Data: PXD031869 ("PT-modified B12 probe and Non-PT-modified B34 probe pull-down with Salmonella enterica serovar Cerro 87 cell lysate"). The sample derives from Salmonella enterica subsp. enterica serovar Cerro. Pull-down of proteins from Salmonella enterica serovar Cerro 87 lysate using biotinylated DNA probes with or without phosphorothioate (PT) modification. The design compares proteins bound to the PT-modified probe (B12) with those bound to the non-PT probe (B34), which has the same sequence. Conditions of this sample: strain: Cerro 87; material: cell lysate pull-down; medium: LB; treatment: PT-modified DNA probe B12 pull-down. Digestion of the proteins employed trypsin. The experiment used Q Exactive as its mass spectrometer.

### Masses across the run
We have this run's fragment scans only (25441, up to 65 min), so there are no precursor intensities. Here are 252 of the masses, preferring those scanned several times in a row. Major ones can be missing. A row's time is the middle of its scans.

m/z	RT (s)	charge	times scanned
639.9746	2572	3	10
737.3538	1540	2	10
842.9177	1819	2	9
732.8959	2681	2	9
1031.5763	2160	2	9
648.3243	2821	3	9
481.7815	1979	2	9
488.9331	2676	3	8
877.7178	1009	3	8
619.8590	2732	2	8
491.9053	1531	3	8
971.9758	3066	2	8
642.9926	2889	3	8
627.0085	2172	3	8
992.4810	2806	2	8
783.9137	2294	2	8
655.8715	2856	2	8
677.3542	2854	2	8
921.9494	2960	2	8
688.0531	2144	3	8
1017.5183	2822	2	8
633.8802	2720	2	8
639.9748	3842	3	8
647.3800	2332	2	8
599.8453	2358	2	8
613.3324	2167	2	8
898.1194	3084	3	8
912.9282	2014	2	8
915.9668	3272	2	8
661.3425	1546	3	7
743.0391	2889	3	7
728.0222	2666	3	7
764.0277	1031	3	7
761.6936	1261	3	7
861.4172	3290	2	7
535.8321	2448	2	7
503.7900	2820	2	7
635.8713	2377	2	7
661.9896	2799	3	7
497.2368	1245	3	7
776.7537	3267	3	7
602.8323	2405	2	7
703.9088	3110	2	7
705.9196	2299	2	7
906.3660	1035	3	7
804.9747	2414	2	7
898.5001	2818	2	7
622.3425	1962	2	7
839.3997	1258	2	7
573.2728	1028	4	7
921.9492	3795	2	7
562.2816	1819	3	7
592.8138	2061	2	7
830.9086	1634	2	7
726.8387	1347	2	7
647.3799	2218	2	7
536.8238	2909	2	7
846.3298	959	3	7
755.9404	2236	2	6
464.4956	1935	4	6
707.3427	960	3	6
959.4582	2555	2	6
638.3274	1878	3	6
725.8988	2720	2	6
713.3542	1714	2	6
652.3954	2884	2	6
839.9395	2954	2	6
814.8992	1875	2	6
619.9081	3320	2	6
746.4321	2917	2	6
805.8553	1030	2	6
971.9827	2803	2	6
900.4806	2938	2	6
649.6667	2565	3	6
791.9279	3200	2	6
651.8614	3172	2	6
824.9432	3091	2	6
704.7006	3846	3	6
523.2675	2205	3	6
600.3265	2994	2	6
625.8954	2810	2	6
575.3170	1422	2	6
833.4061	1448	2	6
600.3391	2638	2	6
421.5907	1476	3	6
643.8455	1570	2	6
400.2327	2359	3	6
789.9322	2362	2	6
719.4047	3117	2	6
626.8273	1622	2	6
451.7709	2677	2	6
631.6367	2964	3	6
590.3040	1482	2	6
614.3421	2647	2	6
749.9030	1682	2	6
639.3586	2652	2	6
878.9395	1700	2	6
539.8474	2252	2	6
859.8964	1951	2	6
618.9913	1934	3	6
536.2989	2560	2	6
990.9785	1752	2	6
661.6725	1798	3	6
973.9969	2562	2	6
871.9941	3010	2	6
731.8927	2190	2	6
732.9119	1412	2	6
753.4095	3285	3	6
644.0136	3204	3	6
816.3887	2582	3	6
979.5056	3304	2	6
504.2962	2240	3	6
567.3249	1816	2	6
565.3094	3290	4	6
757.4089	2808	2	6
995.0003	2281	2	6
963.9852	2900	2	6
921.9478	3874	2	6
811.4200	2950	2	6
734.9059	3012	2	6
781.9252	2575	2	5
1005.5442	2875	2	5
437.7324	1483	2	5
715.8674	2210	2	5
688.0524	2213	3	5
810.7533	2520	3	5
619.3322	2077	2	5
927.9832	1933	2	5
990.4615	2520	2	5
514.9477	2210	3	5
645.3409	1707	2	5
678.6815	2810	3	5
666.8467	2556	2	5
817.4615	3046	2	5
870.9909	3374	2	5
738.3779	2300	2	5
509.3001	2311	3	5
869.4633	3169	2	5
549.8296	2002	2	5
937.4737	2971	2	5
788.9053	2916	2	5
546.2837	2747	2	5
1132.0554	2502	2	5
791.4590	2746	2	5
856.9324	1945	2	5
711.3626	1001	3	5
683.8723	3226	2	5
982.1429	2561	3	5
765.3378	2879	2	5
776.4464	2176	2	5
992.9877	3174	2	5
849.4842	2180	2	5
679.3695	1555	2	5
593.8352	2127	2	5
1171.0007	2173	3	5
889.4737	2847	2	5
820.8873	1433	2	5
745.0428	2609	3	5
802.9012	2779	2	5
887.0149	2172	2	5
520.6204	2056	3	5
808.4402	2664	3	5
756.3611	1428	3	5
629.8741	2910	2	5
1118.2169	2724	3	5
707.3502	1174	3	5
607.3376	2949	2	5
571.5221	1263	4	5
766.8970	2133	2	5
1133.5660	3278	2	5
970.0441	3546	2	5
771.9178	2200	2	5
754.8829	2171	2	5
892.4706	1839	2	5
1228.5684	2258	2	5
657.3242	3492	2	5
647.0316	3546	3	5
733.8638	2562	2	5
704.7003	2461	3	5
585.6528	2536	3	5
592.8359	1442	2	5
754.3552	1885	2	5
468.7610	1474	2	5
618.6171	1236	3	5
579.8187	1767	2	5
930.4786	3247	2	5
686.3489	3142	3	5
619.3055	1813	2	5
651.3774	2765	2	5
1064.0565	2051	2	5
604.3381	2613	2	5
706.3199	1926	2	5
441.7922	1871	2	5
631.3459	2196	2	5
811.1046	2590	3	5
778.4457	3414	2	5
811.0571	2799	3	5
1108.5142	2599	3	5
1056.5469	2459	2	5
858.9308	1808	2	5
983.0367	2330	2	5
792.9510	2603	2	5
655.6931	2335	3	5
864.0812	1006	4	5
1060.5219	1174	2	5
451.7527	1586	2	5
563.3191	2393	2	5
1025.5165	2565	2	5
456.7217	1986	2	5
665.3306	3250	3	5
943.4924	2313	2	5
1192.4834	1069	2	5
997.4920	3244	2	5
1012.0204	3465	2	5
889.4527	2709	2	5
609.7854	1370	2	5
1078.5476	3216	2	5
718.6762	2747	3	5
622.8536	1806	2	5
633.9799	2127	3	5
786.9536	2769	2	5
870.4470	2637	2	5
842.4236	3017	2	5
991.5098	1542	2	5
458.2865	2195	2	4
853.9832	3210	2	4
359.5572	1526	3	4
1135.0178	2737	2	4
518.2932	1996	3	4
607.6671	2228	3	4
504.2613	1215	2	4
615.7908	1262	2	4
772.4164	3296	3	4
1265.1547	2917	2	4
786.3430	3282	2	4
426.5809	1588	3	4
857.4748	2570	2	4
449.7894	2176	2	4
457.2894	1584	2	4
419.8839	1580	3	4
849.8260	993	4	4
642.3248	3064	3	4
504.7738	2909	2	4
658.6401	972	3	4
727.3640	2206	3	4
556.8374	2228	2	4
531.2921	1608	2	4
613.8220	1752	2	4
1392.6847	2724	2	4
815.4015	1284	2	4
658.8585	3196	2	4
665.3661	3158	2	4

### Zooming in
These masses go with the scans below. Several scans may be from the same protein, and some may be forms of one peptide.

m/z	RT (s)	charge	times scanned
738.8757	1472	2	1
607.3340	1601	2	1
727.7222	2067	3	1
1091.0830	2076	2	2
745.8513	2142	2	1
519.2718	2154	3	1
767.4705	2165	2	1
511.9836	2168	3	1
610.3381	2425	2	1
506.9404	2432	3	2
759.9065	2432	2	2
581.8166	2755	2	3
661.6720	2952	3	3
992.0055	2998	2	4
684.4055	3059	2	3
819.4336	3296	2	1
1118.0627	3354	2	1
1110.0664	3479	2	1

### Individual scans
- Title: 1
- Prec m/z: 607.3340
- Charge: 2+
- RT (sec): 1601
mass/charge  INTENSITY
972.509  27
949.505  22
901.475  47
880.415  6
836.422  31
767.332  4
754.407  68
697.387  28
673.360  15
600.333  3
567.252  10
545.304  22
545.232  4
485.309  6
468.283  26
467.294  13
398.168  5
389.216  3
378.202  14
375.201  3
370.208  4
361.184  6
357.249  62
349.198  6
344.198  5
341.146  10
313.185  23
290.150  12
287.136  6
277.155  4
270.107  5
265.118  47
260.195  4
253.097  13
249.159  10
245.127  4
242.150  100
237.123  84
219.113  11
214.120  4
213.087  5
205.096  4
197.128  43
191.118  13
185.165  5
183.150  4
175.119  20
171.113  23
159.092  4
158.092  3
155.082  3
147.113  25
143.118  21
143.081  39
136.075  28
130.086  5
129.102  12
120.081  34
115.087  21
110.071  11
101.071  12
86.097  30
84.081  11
Fragment assignments:
- 147.11: y1+ +K
- 260.20: y2+ +L
- 357.25: y3+ +P
- 485.31: y4+ +Q
- 600.33: y5+ +D
- 697.39: y6+ +P
- 349.20: y6++
- 754.41: y7+ +G
- 901.48: y8+ +F
- 972.51: y9+ +A
- 143.08: b2+ +AA
- 242.15: b3+ +V
- 313.19: b4+ +A
- 129.10: y1-H2O+
- 130.09: y1-NH3+
- 467.29: y4-H2O+
- 468.28: y4-NH3+
- 115.09: a2+
- 143.12: internal AV-CO
- 155.08: internal GP
- 171.11: internal AV
- 191.12: internal AF-CO
- 205.10: internal FG
- 213.09: internal PD
- 219.11: internal AF
- 270.11: internal GPD
- 341.15: internal PDQ
- 389.22: internal AVAF
- 398.17: internal GPDQ
- 84.08: imm K-NH3
- 86.10: imm L/I
- 101.07: imm Q
- 120.08: imm F
ID: AAVAFGPDQPLK
Certainty: firm, 99%
Likely interfering peptide: TYLYQGIAER, 2+, precursor 607.31. Ions: y1+ 175.12, b2+ 265.12, y3+ 375.20, b3+ 378.20, y5+ 545.30, y6+ 673.36, y7+ 836.42, y8+ 949.51

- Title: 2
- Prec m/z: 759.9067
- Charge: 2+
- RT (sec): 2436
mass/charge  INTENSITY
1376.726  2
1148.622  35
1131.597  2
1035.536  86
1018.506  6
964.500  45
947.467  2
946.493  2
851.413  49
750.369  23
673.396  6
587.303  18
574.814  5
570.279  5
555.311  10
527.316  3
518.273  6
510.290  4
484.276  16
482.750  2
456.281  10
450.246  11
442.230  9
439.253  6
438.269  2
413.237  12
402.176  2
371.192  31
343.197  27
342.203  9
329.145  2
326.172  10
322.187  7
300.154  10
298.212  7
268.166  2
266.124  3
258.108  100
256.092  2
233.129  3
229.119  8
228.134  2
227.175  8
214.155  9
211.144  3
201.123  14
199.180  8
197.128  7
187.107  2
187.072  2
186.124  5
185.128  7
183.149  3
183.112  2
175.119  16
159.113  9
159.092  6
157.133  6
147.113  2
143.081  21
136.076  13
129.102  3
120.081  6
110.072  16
Fragment assignments:
- 175.12: y1+ +R
- 322.19: y2+ +F
- 450.25: y3+ +Q
- 587.30: y4+ +H
- 750.37: y5+ +Y
- 851.41: y6+ +T
- 964.50: y7+ +L
- 482.75: y7++
- 1035.54: y8+ +A
- 518.27: y8++
- 1148.62: y9+ +L
- 574.81: y9++
- 1376.73: y11+ +DL
- 143.08: b2+ +AA
- 258.11: b3+ +D
- 371.19: b4+ +L
- 484.28: b5+ +L
- 555.31: b6+ +A
- 570.28: y4-NH3+
- 946.49: y7-H2O+
- 947.47: y7-NH3+
- 1018.51: y8-NH3+
- 1131.60: y9-NH3+
- 343.20: a4+
- 456.28: a5+
- 527.32: a6+
- 157.13: internal LA-CO
- 185.13: internal LA
- 187.07: internal AD
- 199.18: internal LL-CO
- 201.12: internal DL-CO
- 227.18: internal LL
- 229.12: internal DL
- 266.12: internal HQ
- 298.21: internal LLA
- 300.15: internal ADL
- 342.20: internal DLL
- 402.18: internal TYH
- 413.24: internal ADLL
- 110.07: imm H
- 120.08: imm F
- 136.08: imm Y
ID: AADLLALTYHQFR
Certainty: firm, 99%

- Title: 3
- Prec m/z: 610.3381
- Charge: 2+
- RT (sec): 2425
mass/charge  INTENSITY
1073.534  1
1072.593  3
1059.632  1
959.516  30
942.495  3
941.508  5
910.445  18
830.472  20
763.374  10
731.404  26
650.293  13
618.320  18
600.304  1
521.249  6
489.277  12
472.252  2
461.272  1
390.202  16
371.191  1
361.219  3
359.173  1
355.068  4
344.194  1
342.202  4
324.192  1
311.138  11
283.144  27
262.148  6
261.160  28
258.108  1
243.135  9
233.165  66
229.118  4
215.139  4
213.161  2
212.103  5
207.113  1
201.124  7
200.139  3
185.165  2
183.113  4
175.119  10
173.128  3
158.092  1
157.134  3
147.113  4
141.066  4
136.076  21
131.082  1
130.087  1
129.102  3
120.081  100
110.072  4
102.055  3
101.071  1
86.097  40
Fragment assignments:
- 175.12: y1+ +R
- 262.15: y2+ +S
- 361.22: y3+ +V
- 618.32: y5+ +EQ
- 830.47: y7+ +VL
- 959.52: y8+ +E
- 1072.59: y9+ +L
- 261.16: b2+ +FL
- 390.20: b3+ +E
- 731.40: b6+ +VLE
- 158.09: y1-NH3+
- 344.19: y3-NH3+
- 472.25: y4-NH3+
- 600.30: y5-H2O+
- 942.50: y8-NH3+
- 233.17: a2+
- 185.17: internal VL-CO
- 201.12: internal EV-CO
- 213.16: internal VL
- 215.14: internal LE-CO
- 229.12: internal EV
- 243.14: internal LE
- 258.11: internal EQ
- 324.19: internal LEV-H2O
- 342.20: internal LEV
- 371.19: internal LEQ
- 86.10: imm L/I
- 101.07: imm Q
- 102.06: imm E
- 120.08: imm F
ID: FLEVLEQVSR
Certainty: firm, 99%

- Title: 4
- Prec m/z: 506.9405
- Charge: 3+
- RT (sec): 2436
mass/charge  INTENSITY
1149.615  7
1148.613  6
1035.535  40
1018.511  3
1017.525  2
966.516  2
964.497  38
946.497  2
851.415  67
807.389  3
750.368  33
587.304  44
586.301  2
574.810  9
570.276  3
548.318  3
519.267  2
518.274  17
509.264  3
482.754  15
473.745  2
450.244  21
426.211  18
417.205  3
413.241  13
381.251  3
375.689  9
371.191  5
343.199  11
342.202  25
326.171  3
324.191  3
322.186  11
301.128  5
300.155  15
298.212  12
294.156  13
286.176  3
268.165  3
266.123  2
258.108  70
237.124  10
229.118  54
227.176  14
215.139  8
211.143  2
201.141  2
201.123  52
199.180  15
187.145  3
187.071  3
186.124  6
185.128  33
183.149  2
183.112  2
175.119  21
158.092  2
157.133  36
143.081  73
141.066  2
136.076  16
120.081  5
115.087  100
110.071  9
The same neutral mass as scan 2, at another charge and at about the same time. Shared peaks include that scan's y5+, y6+, y7+, y7++, y8+, y8++, y9+ and y9++.
Fragment assignments:
- 175.12: y1+ +R
- 322.19: y2+ +F
- 450.24: y3+ +Q
- 587.30: y4+ +H
- 294.16: y4++
- 750.37: y5+ +Y
- 375.69: y5++
- 851.42: y6+ +T
- 426.21: y6++
- 964.50: y7+ +L
- 482.75: y7++
- 1035.54: y8+ +A
- 518.27: y8++
- 1148.61: y9+ +L
- 574.81: y9++
- 143.08: b2+ +AA
- 258.11: b3+ +D
- 371.19: b4+ +L
- 158.09: y1-NH3+
- 570.28: y4-NH3+
- 417.21: y6-H2O++
- 946.50: y7-H2O+
- 473.75: y7-H2O++
- 1017.53: y8-H2O+
- 1018.51: y8-NH3+
- 509.26: y8-H2O++
- 115.09: a2+
- 343.20: a4+
- 157.13: internal LA-CO
- 185.13: internal LA
- 187.07: internal AD
- 187.15: internal LT-CO
- 199.18: internal LL-CO
- 201.12: internal DL-CO
- 215.14: internal LT
- 227.18: internal LL
- 229.12: internal DL
- 266.12: internal HQ
- 268.17: internal ALT-H2O
- 286.18: internal ALT
- 298.21: internal LLA
- 300.16: internal ADL
- 301.13: internal YH
- 342.20: internal DLL
- 413.24: internal ADLL
- 110.07: imm H
- 120.08: imm F
- 136.08: imm Y
- 1149.62: y9+ isotope
ID: AADLLALTYHQFR
Certainty: firm, 99%

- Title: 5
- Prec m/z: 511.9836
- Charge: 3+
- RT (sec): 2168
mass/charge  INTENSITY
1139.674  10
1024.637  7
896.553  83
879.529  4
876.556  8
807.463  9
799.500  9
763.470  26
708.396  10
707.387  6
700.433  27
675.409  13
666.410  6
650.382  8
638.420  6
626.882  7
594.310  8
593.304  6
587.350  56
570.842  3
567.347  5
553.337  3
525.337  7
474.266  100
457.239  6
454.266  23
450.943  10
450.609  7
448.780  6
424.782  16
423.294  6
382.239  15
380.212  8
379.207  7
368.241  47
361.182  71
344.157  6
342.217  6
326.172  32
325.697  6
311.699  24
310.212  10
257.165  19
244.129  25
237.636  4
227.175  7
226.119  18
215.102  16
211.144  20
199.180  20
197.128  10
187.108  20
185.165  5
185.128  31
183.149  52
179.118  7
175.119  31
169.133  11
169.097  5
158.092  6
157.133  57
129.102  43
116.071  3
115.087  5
Fragment assignments:
- 175.12: y1+ +R
- 361.18: y3+ +GE
- 474.27: y4+ +I
- 237.64: y4++
- 587.35: y5+ +I
- 700.43: y6+ +L
- 799.50: y7+ +V
- 896.55: y8+ +P
- 448.78: y8++
- 1139.67: y10+ +DK
- 626.88: y11++ +L
- 675.41: y12++ +P
- 450.61: y12+++
- 185.13: b2+ +LA
- 158.09: y1-NH3+
- 344.16: y3-NH3+
- 457.24: y4-NH3+
- 879.53: y8-NH3+
- 666.41: y12-H2O++
- 157.13: a2+
- 169.10: internal AP
- 169.13: internal PV-CO
- 183.15: internal PL-CO
- 197.13: internal PV
- 199.18: internal LI-CO
- 211.14: internal PL
- 227.18: internal LI
- 244.13: internal DK
- 310.21: internal PVL
- 326.17: internal PLD
- 423.29: internal PVLI
- 454.27: internal PLDK
- 650.38: internal PLDKPV
- 450.94: y12+++ isotope
ID: LAPLDKPVLIIGER
Certainty: firm, 99%

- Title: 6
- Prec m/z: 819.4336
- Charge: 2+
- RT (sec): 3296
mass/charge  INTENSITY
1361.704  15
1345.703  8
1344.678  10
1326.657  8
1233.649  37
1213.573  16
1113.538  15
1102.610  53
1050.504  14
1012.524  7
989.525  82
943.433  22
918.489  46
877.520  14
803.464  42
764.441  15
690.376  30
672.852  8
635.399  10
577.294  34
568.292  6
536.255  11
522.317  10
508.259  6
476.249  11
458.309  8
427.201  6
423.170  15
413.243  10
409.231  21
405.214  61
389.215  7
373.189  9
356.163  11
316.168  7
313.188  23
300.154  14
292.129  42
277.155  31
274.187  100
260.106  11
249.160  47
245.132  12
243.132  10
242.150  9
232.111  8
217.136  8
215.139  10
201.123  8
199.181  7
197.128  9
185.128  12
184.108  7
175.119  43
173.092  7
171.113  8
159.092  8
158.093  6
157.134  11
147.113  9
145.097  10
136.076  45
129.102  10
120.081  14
Fragment assignments:
- 175.12: y1+ +R
- 274.19: y2+ +V
- 389.22: y3+ +D
- 476.25: y4+ +S
- 577.29: y5+ +T
- 690.38: y6+ +I
- 803.46: y7+ +L
- 918.49: y8+ +D
- 989.53: y9+ +A
- 1102.61: y10+ +L
- 1233.65: y11+ +M
- 1361.70: y12+ +Q
- 277.16: b2+ +IY
- 405.21: b3+ +Q
- 536.26: b4+ +M
- 158.09: y1-NH3+
- 1344.68: y12-NH3+
- 672.85: y12-NH3++
- 249.16: a2+
- 508.26: a4+
- 157.13: internal LA-CO
- 185.13: internal LA
- 197.13: internal IT-H2O
- 215.14: internal IT
- 217.14: internal ML-CO
- 232.11: internal QM-CO
- 245.13: internal ML
- 260.11: internal QM
- 292.13: internal YQ
- 300.15: internal LAD
- 316.17: internal MLA
- 373.19: internal QML
- 423.17: internal YQM
- 136.08: imm Y
ID: IYQMLADLITSDVR
Certainty: firm, 99%

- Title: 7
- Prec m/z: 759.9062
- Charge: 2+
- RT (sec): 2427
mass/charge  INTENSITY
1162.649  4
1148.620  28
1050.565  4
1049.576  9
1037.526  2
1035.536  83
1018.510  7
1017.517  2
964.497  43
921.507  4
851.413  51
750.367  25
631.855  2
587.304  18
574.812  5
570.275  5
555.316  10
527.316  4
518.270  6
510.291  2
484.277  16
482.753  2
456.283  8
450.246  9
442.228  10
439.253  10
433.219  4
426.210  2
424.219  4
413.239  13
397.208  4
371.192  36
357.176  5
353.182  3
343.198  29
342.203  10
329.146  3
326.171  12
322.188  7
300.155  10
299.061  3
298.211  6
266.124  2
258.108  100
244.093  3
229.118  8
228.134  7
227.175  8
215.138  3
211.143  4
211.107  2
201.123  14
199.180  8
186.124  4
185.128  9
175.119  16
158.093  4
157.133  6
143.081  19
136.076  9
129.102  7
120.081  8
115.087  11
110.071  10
Same precursor as scan 2 and at about the same time. The peaks in common include that scan's y5+, y6+, y7+, y7++, y8+, y8++, y9+ and y9++.
Fragment assignments:
- 175.12: y1+ +R
- 322.19: y2+ +F
- 450.25: y3+ +Q
- 587.30: y4+ +H
- 750.37: y5+ +Y
- 851.41: y6+ +T
- 426.21: y6++
- 964.50: y7+ +L
- 482.75: y7++
- 1035.54: y8+ +A
- 518.27: y8++
- 1148.62: y9+ +L
- 574.81: y9++
- 143.08: b2+ +AA
- 258.11: b3+ +D
- 371.19: b4+ +L
- 484.28: b5+ +L
- 555.32: b6+ +A
- 158.09: y1-NH3+
- 433.22: y3-NH3+
- 570.28: y4-NH3+
- 1017.52: y8-H2O+
- 1018.51: y8-NH3+
- 353.18: b4-H2O+
- 115.09: a2+
- 343.20: a4+
- 456.28: a5+
- 527.32: a6+
- 157.13: internal LA-CO
- 185.13: internal LA
- 199.18: internal LL-CO
- 201.12: internal DL-CO
- 215.14: internal LT
- 227.18: internal LL
- 229.12: internal DL
- 266.12: internal HQ
- 298.21: internal LLA
- 300.16: internal ADL
- 342.20: internal DLL
- 413.24: internal ADLL
- 110.07: imm H
- 120.08: imm F
- 136.08: imm Y
ID: AADLLALTYHQFR
Certainty: firm, 99%

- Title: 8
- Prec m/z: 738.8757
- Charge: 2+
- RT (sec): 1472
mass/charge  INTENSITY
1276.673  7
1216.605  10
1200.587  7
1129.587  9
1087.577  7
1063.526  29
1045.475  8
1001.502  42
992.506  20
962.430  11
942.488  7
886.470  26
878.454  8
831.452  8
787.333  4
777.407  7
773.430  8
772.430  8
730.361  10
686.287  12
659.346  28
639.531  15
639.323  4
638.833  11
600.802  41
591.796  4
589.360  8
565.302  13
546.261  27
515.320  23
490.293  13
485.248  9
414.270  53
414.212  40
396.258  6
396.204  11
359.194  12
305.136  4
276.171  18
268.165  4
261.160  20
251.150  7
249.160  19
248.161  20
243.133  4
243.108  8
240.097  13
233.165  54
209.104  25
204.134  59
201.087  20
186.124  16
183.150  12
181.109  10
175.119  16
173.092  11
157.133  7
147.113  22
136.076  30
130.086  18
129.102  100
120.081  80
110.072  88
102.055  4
Fragment assignments:
- 175.12: y1+ +R
- 546.26: y5+
- 659.35: y6+ +L
- 772.43: y7+ +L
- 886.47: y8+ +N
- 1001.50: y9+ +D
- 1129.59: y10+ +K
- 565.30: y10++
- 1276.67: y11+ +F
- 638.83: y11++
- 201.09: b2+ +AE
- 173.09: a2+
- 730.36: prec-NH3++
- 102.06: imm E
- 120.08: imm F
ID: AEFKDNLLGEANR
Certainty: firm, 99%

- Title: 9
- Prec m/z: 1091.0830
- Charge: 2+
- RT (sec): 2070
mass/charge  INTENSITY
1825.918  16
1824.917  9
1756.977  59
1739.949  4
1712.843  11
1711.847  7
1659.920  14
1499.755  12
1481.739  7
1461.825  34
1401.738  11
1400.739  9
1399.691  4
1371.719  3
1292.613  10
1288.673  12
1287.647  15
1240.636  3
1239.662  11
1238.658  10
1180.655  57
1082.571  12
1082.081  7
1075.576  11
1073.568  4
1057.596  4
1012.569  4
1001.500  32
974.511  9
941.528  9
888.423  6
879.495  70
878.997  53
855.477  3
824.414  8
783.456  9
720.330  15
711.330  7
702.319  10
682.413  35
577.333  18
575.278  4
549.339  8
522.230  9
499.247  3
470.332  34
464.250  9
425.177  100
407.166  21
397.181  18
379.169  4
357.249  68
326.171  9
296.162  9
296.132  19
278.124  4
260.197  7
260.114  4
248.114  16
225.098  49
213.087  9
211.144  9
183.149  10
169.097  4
Fragment assignments:
- 260.20: y2+ +LK
- 357.25: y3+ +P
- 470.33: y4+ +L
- 682.41: y6+ +PD
- 783.46: y7+ +T
- 941.53: y9+ +SA
- 1012.57: y10+ +A
- 1180.66: y12+ +PA
- 1461.83: y15+ +PAL
- 1659.92: y17+ +PT
- 1756.98: y18+ +P
- 879.00: y18++
- 225.10: b2+ +HS
- 296.13: b3+ +A
- 425.18: b4+ +E
- 522.23: b5+ +P
- 720.33: b7+ +PT
- 888.42: b9+ +PA
- 1001.50: b10+ +L
- 1240.64: b13+ +PAA
- 1499.76: b16+ +SAT
- 1711.85: b18+ +PD
- 1824.92: b19+ +L
- 1739.95: y18-NH3+
- 278.12: b3-H2O+
- 407.17: b4-H2O+
- 702.32: b7-H2O+
- 1481.74: b16-H2O+
- 397.18: a4+
- 1082.08: prec-H2O++
- 1082.57: prec-NH3++
- 169.10: internal PA
- 183.15: internal LP-CO
- 211.14: internal LP
- 213.09: internal PD
- 296.16: internal PPT
- 326.17: internal PDL
- 464.25: internal PPTPA
- 499.25: internal PAASAT
- 577.33: internal PPTPAL
- 879.50: y18++ isotope
- 1712.84: b18+ isotope
- 1825.92: b19+ isotope
ID: HSAEPPTPALPAASATPDLPLK
Certainty: firm, 99%

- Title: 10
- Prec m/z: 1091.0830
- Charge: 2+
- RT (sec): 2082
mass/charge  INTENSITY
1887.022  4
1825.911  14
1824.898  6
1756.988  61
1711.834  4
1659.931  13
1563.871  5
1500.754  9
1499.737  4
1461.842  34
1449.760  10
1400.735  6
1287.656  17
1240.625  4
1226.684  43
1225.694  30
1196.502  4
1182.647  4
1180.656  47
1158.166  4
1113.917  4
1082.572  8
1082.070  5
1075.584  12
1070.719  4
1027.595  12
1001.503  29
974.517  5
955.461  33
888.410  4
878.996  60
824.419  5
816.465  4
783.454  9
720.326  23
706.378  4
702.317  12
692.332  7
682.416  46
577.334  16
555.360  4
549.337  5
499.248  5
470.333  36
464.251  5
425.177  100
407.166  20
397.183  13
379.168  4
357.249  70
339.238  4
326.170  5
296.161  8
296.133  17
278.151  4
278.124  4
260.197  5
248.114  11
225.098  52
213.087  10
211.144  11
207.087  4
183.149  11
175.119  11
The same precursor as scan 9 and at about the same time. Recurring here: that scan's y4+, y6+, y7+, y12+, y15+, y17+, y18+ and y18++.
Fragment assignments:
- 260.20: y2+ +LK
- 357.25: y3+ +P
- 470.33: y4+ +L
- 682.42: y6+ +PD
- 783.45: y7+ +T
- 1180.66: y12+
- 1461.84: y15+ +PAL
- 1659.93: y17+ +PT
- 1756.99: y18+ +P
- 879.00: y18++
- 225.10: b2+ +HS
- 296.13: b3+ +A
- 425.18: b4+ +E
- 720.33: b7+ +PPT
- 888.41: b9+ +PA
- 1001.50: b10+ +L
- 1240.63: b13+ +PAA
- 1499.74: b16+ +SAT
- 1711.83: b18+ +PD
- 1824.90: b19+ +L
- 339.24: y3-H2O+
- 207.09: b2-H2O+
- 278.12: b3-H2O+
- 407.17: b4-H2O+
- 702.32: b7-H2O+
- 397.18: a4+
- 692.33: a7+
- 1082.07: prec-H2O++
- 1082.57: prec-NH3++
- 183.15: internal LP-CO
- 211.14: internal LP
- 213.09: internal PD
- 278.15: internal PPT-H2O
- 296.16: internal PPT
- 326.17: internal PDL
- 464.25: internal PPTPA
- 499.25: internal PAASAT
- 577.33: internal PPTPAL
ID: HSAEPPTPALPAASATPDLPLK
Certainty: firm, 99%

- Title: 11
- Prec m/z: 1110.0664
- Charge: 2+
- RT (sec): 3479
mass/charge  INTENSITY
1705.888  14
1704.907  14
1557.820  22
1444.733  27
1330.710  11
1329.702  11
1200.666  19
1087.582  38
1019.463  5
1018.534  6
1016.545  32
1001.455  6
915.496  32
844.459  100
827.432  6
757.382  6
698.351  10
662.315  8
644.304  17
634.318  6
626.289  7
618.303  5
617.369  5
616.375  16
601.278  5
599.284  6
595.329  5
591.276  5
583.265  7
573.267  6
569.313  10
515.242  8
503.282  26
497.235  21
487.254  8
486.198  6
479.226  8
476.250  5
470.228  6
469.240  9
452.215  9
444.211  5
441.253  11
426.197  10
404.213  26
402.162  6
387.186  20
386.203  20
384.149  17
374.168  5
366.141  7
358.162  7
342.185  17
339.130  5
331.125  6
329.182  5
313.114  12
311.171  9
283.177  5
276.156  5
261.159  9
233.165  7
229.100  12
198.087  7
Fragment assignments:
- 276.16: y2+ +EK
- 404.21: y3+ +Q
- 503.28: y4+ +V
- 844.46: y7+ +PML
- 915.50: y8+ +A
- 1016.55: y9+ +T
- 1087.58: y10+ +A
- 1200.67: y11+ +L
- 1329.70: y12+ +E
- 1444.73: y13+ +D
- 1557.82: y14+ +L
- 402.16: b5+
- 515.24: b6+ +L
- 662.32: b7+ +F
- 1019.46: b10+ +LDE
- 386.20: y3-H2O+
- 387.19: y3-NH3+
- 827.43: y7-NH3+
- 384.15: b5-H2O+
- 497.24: b6-H2O+
- 644.30: b7-H2O+
- 757.38: b8-H2O+
- 1001.46: b10-H2O+
- 374.17: a5+
- 487.25: a6+
- 634.32: a7+
- 229.10: internal PM
- 233.17: internal LF-CO
- 261.16: internal LF
- 329.18: internal GGTL
- 331.13: internal DGGT
- 342.19: internal PML
- 358.16: internal LDE
- 441.25: internal PMLV
- 569.31: internal PMLVQ
- 698.35: internal PMLVQE
- 1330.71: y12+ isotope
ID: ADGGTLFLDELATAPMLVQEK
Certainty: firm, 99%

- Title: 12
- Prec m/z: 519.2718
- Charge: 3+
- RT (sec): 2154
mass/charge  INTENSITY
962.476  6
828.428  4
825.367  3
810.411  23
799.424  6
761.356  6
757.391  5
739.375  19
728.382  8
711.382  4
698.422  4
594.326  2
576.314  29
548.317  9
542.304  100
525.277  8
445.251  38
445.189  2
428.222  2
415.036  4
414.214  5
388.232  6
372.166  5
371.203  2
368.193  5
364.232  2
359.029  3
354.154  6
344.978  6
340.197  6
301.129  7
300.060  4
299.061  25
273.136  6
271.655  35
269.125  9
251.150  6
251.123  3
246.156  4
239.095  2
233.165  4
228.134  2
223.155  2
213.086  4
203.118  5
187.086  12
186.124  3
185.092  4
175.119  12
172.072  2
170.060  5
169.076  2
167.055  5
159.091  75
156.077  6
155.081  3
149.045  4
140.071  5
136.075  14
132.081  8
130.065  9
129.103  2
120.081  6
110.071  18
Fragment assignments:
- 175.12: y1+ +R
- 388.23: y3+ +NV
- 445.25: y4+ +G
- 542.30: y5+ +P
- 271.66: y5++
- 728.38: y6+ +W
- 799.42: y7+ +A
- 962.48: y8+ +Y
- 594.33: b5+
- 757.39: b6+ +Y
- 828.43: b7+ +A
- 371.20: y3-NH3+
- 428.22: y4-NH3+
- 525.28: y5-NH3+
- 213.09: b2-H2O+
- 576.31: b5-H2O+
- 739.38: b6-H2O+
- 810.41: b7-H2O+
- 155.08: internal PG
- 172.07: internal GN
- 223.16: internal LH-CO
- 251.15: internal LH
- 269.13: internal PGN
- 273.14: internal HY-CO
- 301.13: internal HY
- 364.23: internal LLH
- 368.19: internal PGNV
- 372.17: internal HYA
- 414.21: internal LHY
- 110.07: imm H
- 136.08: imm Y
- 159.09: imm W
ID: ETLLHYAWPGNVR
Certainty: firm, 99%

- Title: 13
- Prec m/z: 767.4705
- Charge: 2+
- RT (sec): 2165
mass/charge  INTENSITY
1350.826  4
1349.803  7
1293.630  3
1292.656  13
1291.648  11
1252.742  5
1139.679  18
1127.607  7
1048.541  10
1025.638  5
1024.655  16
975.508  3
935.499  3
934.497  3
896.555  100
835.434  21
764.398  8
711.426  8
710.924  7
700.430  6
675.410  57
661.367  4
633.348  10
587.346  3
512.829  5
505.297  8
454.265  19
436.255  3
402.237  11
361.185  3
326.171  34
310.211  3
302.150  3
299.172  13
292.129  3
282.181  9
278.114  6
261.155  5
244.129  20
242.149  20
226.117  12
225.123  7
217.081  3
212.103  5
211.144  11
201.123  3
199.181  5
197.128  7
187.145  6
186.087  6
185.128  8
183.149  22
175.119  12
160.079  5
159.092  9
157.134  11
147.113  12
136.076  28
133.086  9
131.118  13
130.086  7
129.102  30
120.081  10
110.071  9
The same neutral mass as scan 5, in a different charge state and at about the same time. Shared peaks include scan 5's b2+, y1+, y3+, y5+, y6+, y8+, y10+ and y12++.
Fragment assignments:
- 175.12: y1+ +R
- 361.19: y3+ +GE
- 587.35: y5+ +II
- 700.43: y6+ +L
- 896.56: y8+ +PV
- 1024.66: y9+ +K
- 512.83: y9++
- 1139.68: y10+ +D
- 1252.74: y11+ +L
- 1349.80: y12+ +P
- 675.41: y12++
- 710.92: y13++ +A
- 185.13: b2+ +LA
- 282.18: b3+ +P
- 157.13: a2+
- 310.21: internal PVL
- 326.17: internal PLD
- 454.27: internal PLDK
- 711.43: y13++ isotope
ID: LAPLDKPVLIIGER
Certainty: firm, 99%
Likely interfering peptide: IQGWNVAMGASGTIK, 2+, precursor 766.90. Ions: y1+ 147.11, b2+ 242.15, b3+ 299.17, y5+ 505.30, y8+ 764.40, y9+ 835.43, y10+ 934.50, y11+ 1048.54, y13+ 1291.65

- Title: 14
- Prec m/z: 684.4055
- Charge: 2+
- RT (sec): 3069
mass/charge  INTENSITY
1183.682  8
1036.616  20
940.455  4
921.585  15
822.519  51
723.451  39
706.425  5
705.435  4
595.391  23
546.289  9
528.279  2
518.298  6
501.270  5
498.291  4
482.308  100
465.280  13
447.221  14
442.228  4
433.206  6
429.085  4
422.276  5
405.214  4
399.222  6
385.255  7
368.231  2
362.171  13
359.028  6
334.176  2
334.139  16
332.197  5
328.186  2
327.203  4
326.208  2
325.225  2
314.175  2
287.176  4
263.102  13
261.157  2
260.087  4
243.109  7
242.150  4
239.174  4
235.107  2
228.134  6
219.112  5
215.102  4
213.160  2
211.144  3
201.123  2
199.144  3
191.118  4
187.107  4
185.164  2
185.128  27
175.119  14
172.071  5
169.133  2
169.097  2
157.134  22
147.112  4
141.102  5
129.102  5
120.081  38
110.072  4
Fragment assignments:
- 175.12: y1+ +R
- 385.26: y3+ +PL
- 482.31: y4+ +P
- 595.39: y5+ +L
- 723.45: y6+ +Q
- 822.52: y7+ +V
- 921.59: y8+ +V
- 1036.62: y9+ +D
- 1183.68: y10+ +F
- 185.13: b2+ +LA
- 332.20: b3+ +F
- 447.22: b4+ +D
- 546.29: b5+ +V
- 368.23: y3-NH3+
- 465.28: y4-NH3+
- 706.43: y6-NH3+
- 528.28: b5-H2O+
- 157.13: a2+
- 518.30: a5+
- 187.11: internal DV-CO
- 191.12: internal AF-CO
- 199.14: internal VV
- 211.14: internal LP
- 215.10: internal DV
- 219.11: internal AF
- 228.13: internal VQ
- 235.11: internal FD-CO
- 242.15: internal QL
- 263.10: internal FD
- 327.20: internal VVQ
- 334.14: internal AFD
- 362.17: internal FDV
- 433.21: internal AFDV
- 442.23: internal DVVQ
- 120.08: imm F
ID: LAFDVVQLPPLR
Certainty: firm, 99%

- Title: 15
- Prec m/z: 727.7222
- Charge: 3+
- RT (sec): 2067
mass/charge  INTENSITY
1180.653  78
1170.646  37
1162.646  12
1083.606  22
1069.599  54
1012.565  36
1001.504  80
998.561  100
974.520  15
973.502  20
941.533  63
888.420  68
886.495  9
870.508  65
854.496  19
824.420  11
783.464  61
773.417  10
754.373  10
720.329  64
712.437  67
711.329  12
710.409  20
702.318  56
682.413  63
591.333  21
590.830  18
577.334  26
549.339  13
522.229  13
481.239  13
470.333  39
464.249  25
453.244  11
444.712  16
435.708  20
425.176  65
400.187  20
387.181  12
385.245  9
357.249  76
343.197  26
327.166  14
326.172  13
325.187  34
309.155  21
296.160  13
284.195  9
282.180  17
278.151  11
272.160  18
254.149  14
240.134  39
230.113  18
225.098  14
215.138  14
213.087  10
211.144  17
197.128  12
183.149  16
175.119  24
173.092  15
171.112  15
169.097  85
Same neutral mass as scan 9, at another charge and at about the same time. Shared peaks include scan 9's b10+, y3+, y4+, y6+, y7+, y9+, y10+ and y12+.
Fragment assignments:
- 357.25: y3+ +PLK
- 470.33: y4+ +L
- 682.41: y6+ +PD
- 783.46: y7+ +T
- 854.50: y8+ +A
- 941.53: y9+ +S
- 1012.57: y10+ +A
- 1083.61: y11+ +A
- 1180.65: y12+ +P
- 590.83: y12++
- 225.10: b2+ +HS
- 425.18: b4+ +AE
- 522.23: b5+ +P
- 720.33: b7+ +PT
- 888.42: b9+ +PA
- 444.71: b9++
- 1001.50: b10+ +L
- 1162.65: y12-H2O+
- 702.32: b7-H2O+
- 400.19: b8-H2O++
- 435.71: b9-H2O++
- 973.50: a10+
- 169.10: internal PA
- 173.09: internal AT
- 183.15: internal LP-CO
- 211.14: internal LP
- 213.09: internal PD
- 230.11: internal AAS
- 240.13: internal PAA
- 278.15: internal PPT-H2O
- 282.18: internal PAL
- 296.16: internal PPT
- 326.17: internal PDL
- 327.17: internal PAAS
- 464.25: internal PPTPA
- 577.33: internal PPTPAL
- 591.33: y12++ isotope
ID: HSAEPPTPALPAASATPDLPLK
Certainty: firm, 99%

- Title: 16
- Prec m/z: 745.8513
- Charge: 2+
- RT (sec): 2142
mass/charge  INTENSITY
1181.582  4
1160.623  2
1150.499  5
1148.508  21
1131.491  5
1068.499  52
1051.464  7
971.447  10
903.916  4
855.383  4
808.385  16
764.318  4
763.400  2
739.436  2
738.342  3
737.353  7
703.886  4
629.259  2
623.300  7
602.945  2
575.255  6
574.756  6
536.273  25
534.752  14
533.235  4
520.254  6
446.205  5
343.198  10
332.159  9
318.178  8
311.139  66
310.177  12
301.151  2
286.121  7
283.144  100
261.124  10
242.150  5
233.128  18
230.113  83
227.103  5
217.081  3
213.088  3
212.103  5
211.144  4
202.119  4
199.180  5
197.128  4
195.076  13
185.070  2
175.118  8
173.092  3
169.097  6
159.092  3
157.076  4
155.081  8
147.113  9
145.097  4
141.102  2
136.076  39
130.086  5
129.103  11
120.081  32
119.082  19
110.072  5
Fragment assignments:
- 147.11: y1+ +K
- 318.18: y3+ +NG
- 520.25: y5+ +AM
- 764.32: y7+ +ED
- 1051.46: y10+ +GMV
- 1148.51: y11+ +P
- 574.76: y11++
- 230.11: b2+ +TQ
- 343.20: b3+ +L
- 971.45: b9+
- 129.10: y1-H2O+
- 130.09: y1-NH3+
- 301.15: y3-NH3+
- 1131.49: y11-NH3+
- 212.10: b2-H2O+
- 213.09: b2-NH3+
- 202.12: a2+
- 286.12: internal PGM
- 629.26: internal PGMVED
- 575.26: y11++ isotope
ID: TQLPGMVEDAMNGK
Certainty: firm, 99%

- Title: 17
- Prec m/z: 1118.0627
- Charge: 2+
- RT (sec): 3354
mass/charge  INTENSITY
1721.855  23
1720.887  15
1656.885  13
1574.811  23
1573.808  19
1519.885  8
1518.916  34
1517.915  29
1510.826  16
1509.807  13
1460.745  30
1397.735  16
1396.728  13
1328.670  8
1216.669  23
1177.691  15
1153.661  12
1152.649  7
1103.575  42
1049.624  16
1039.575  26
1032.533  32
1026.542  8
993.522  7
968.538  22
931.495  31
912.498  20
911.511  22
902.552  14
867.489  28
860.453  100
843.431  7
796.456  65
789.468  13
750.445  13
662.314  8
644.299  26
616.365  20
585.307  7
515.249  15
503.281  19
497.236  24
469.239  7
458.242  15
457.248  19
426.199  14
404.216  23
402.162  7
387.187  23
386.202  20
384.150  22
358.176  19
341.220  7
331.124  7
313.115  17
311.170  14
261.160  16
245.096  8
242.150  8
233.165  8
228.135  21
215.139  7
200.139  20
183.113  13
Compared with scan 11, this peptide measures about 15.99 Da heavier. Recurring here: scan 11's b5+, b6+, b7+, y3+ and y4+. Moved by the same mass: that scan's y7+ to 860.45, y8+ to 931.50, y9+ to 1032.53, y10+ to 1103.58, y11+ to 1216.67.
Fragment assignments:
- 404.22: y3+ +QEK
- 503.28: y4+ +V
- 616.37: y5+ +L
- 860.45: y7+ +PM(ox)
- 931.50: y8+ +A
- 1032.53: y9+ +T
- 1103.58: y10+ +A
- 1216.67: y11+ +L
- 1460.75: y13+ +DE
- 1573.81: y14+ +L
- 1720.89: y15+ +F
- 402.16: b5+
- 515.25: b6+ +L
- 662.31: b7+ +F
- 386.20: y3-H2O+
- 387.19: y3-NH3+
- 796.46: y7-CH4SO+
- 843.43: y7-NH3+
- 867.49: y8-CH4SO+
- 968.54: y9-CH4SO+
- 1039.58: y10-CH4SO+
- 1328.67: y12-NH3+
- 1396.73: y13-CH4SO+
- 1509.81: y14-CH4SO+
- 1656.89: y15-CH4SO+
- 384.15: b5-H2O+
- 497.24: b6-H2O+
- 644.30: b7-H2O+
- 200.14: internal VQ-CO
- 215.14: internal TL
- 228.14: internal VQ
- 233.17: internal LF-CO
- 245.10: internal PM(ox)
- 261.16: internal LF
- 331.12: internal DGGT
- 341.22: internal LVQ
- 457.25: internal PM(ox)LV
- 585.31: internal PM(ox)LVQ
- 1397.74: y13-CH4SO+ isotope
- 1574.81: y14+ isotope
ID: ADGGTLFLDELATAPM(ox)LVQEK
Certainty: firm, 99%

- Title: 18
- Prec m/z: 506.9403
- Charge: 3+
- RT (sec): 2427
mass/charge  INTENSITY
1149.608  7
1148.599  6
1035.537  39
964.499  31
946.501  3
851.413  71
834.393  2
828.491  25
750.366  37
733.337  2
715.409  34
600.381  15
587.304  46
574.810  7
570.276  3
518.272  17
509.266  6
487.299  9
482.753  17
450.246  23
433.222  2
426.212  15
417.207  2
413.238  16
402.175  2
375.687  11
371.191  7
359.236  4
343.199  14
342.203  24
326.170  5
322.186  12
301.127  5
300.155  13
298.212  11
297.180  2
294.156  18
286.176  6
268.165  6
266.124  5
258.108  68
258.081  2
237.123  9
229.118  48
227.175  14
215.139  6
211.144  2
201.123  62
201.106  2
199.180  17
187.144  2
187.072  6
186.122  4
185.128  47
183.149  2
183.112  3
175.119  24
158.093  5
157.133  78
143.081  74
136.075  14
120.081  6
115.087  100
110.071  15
Same neutral mass as scan 2, at another charge and at about the same time. Recurring here: scan 2's y4+, y5+, y6+, y7+, y7++, y8+, y8++ and y9++.
Fragment assignments:
- 175.12: y1+ +R
- 322.19: y2+ +F
- 450.25: y3+ +Q
- 587.30: y4+ +H
- 294.16: y4++
- 750.37: y5+ +Y
- 375.69: y5++
- 851.41: y6+ +T
- 426.21: y6++
- 964.50: y7+ +L
- 482.75: y7++
- 1035.54: y8+ +A
- 518.27: y8++
- 574.81: y9++ +L
- 143.08: b2+ +AA
- 258.11: b3+ +D
- 371.19: b4+ +L
- 158.09: y1-NH3+
- 433.22: y3-NH3+
- 570.28: y4-NH3+
- 733.34: y5-NH3+
- 834.39: y6-NH3+
- 417.21: y6-H2O++
- 509.27: y8-H2O++
- 115.09: a2+
- 343.20: a4+
- 187.07: internal AD
- 187.14: internal LT-CO
- 199.18: internal LL-CO
- 201.12: internal DL-CO
- 215.14: internal LT
- 227.18: internal LL
- 229.12: internal DL
- 266.12: internal HQ
- 268.17: internal ALT-H2O
- 286.18: internal ALT
- 300.16: internal ADL
- 301.13: internal YH
- 342.20: internal DLL
- 402.18: internal TYH
- 110.07: imm H
- 120.08: imm F
- 136.08: imm Y
ID: AADLLALTYHQFR
Certainty: firm, 99%
Likely interfering peptide: ALIDLQALR, 2+, precursor 506.81. Ions: b2+ 185.13, b3+ 298.21, y3+ 359.24, b4+ 413.24, y4+ 487.30, y5+ 600.38, y6+ 715.41, y7+ 828.49

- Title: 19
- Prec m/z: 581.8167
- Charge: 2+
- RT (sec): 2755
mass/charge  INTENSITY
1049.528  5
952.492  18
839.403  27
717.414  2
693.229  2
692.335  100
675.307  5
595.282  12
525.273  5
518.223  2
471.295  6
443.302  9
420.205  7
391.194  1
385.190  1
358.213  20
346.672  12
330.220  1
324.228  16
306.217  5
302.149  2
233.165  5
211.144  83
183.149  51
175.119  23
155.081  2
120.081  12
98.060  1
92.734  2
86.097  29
Fragment assignments:
- 175.12: y1+ +R
- 391.19: y3+ +TD
- 595.28: y5+ +GF
- 692.34: y6+ +P
- 346.67: y6++
- 839.40: y7+ +F
- 420.21: y7++
- 952.49: y8+ +L
- 525.27: y9++ +P
- 211.14: b2+ +LP
- 324.23: b3+ +L
- 471.30: b4+ +F
- 675.31: y6-NH3+
- 306.22: b3-H2O+
- 183.15: a2+
- 443.30: a4+
- 155.08: internal PG
- 302.15: internal FPG
- 358.21: internal PLF
- 518.22: internal PGFTD
- 86.10: imm L/I
- 120.08: imm F
ID: LPLFPGFTDR
Certainty: firm, 99%

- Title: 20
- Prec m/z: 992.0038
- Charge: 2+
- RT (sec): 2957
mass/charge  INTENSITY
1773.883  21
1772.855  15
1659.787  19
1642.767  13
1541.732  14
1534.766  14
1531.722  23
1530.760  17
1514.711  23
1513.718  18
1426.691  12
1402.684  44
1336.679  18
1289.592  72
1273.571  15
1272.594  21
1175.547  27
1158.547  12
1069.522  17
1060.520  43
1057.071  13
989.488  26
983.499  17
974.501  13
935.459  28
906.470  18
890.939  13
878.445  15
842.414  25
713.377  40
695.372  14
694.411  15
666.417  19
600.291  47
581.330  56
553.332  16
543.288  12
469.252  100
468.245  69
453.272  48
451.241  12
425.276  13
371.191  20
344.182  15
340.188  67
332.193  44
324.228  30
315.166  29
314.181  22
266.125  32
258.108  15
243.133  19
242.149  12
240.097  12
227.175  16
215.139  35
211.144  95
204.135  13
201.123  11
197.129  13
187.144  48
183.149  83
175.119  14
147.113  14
Fragment assignments:
- 147.11: y1+ +K
- 204.14: y2+ +G
- 332.19: y3+ +Q
- 469.25: y4+ +H
- 600.29: y5+ +M
- 713.38: y6+ +L
- 842.41: y7+ +E
- 989.49: y8+ +F
- 1060.52: y9+ +A
- 1175.55: y10+ +D
- 1289.59: y11+ +N
- 1402.68: y12+ +I
- 1659.79: y14+ +EQ
- 1772.86: y15+ +L
- 935.46: y16++ +P
- 211.14: b2+ +LP
- 324.23: b3+ +L
- 453.27: b4+ +E
- 581.33: b5+ +Q
- 694.41: b6+ +I
- 314.18: y3-H2O+
- 315.17: y3-NH3+
- 451.24: y4-H2O+
- 1513.72: y13-NH3+
- 1642.77: y14-NH3+
- 183.15: a2+
- 425.28: a4+
- 553.33: a5+
- 666.42: a6+
- 983.50: prec-NH3++
- 215.14: internal LE-CO
- 240.10: internal EQ-H2O
- 242.15: internal QI
- 243.13: internal LE
- 258.11: internal EQ
- 266.13: internal HQ
- 340.19: internal PLE
- 371.19: internal LEQ
- 468.25: internal PLEQ
- 695.37: internal PLEQIN
- 1514.71: y13-NH3+ isotope
ID: LPLEQINDAFELMHQGK
Certainty: firm, 99%

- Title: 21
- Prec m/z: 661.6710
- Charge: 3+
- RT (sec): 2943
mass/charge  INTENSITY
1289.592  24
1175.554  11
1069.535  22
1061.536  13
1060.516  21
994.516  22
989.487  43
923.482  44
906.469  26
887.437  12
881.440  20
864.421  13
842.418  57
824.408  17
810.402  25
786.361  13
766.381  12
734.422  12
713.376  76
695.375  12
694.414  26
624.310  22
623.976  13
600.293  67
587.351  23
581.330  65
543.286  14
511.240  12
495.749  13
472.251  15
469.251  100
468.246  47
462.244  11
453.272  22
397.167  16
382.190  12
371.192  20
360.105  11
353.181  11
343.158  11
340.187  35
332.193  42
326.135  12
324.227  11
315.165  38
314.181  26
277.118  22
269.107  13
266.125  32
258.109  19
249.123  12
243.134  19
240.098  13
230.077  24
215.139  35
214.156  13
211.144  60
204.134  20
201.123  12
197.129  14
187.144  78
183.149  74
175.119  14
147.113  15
The same neutral mass as scan 20, in a different charge state and at about the same time. The peaks in common include scan 20's y4+, y5+, y6+, y7+, y8+, y9+, y10+ and y11+.
Fragment assignments:
- 147.11: y1+ +K
- 204.13: y2+ +G
- 332.19: y3+ +Q
- 469.25: y4+ +H
- 600.29: y5+ +M
- 713.38: y6+ +L
- 842.42: y7+ +E
- 989.49: y8+ +F
- 1060.52: y9+ +A
- 1175.55: y10+ +D
- 1289.59: y11+ +N
- 623.98: y16+++
- 211.14: b2+ +LP
- 324.23: b3+ +L
- 453.27: b4+ +E
- 581.33: b5+ +Q
- 694.41: b6+ +I
- 923.48: b8+ +ND
- 994.52: b9+ +A
- 314.18: y3-H2O+
- 315.17: y3-NH3+
- 824.41: y7-H2O+
- 881.44: b15-H2O++
- 183.15: a2+
- 215.14: internal LE-CO
- 230.08: internal ND
- 240.10: internal EQ-H2O
- 243.13: internal LE
- 249.12: internal FE-CO
- 258.11: internal EQ
- 266.13: internal HQ
- 269.11: internal MH
- 277.12: internal FE
- 340.19: internal PLE
- 343.16: internal IND
- 353.18: internal LEQ-H2O
- 371.19: internal LEQ
- 382.19: internal LMH
- 397.17: internal MHQ
- 468.25: internal PLEQ
- 695.38: internal PLEQIN
- 624.31: y16+++ isotope
ID: LPLEQINDAFELMHQGK
Certainty: good, 95%

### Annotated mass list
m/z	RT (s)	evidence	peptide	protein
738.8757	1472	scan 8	AEFKDNLLGEANR	pspF
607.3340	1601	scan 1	AAVAFGPDQPLK	S-(hydroxymethyl)glutathione dehydrogenase (A0A2T9QF65)
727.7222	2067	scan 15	HSAEPPTPALPAASATPDLPLK	pspF
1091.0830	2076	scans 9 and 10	HSAEPPTPALPAASATPDLPLK	pspF
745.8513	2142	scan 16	TQLPGMVEDAMNGK	S-(hydroxymethyl)glutathione dehydrogenase (A0A2T9QF65)
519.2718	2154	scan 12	ETLLHYAWPGNVR	pspF
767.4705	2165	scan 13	LAPLDKPVLIIGER	pspF
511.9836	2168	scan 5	LAPLDKPVLIIGER	pspF
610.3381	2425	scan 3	FLEVLEQVSR	pspF
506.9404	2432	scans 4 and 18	AADLLALTYHQFR	pspF
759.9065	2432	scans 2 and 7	AADLLALTYHQFR	pspF
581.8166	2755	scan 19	LPLFPGFTDR	pspF
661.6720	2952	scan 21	LPLEQINDAFELMHQGK	S-(hydroxymethyl)glutathione dehydrogenase (A0A2T9QF65)
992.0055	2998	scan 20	LPLEQINDAFELMHQGK	S-(hydroxymethyl)glutathione dehydrogenase (A0A2T9QF65)
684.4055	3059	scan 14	LAFDVVQLPPLR	pspF
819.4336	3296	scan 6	IYQMLADLITSDVR	plsB
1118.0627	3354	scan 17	ADGGTLFLDELATAPM(ox)LVQEK	pspF
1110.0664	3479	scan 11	ADGGTLFLDELATAPMLVQEK	pspF

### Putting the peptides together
- Scans 1, 16, 20 and 21: 3 peptides of S-(hydroxymethyl)glutathione dehydrogenase (A6E75_11215, A0A2T9QF65). These scans cover residues 5-16, 321-334 and 345-361 of its 372 residues.
- Scans 2, 3, 4, 5, 7, 8, 9, 10, 11, 12, 13, 14, 15, 17, 18 and 19: 9 peptides of Phage shock protein operon transcriptional activator (pspF, A0A2T9QFK8). These scans cover residues 2-38, 99-119, 169-180, 203-212, 215-227, 258-279 and 306-318 of its 326 residues.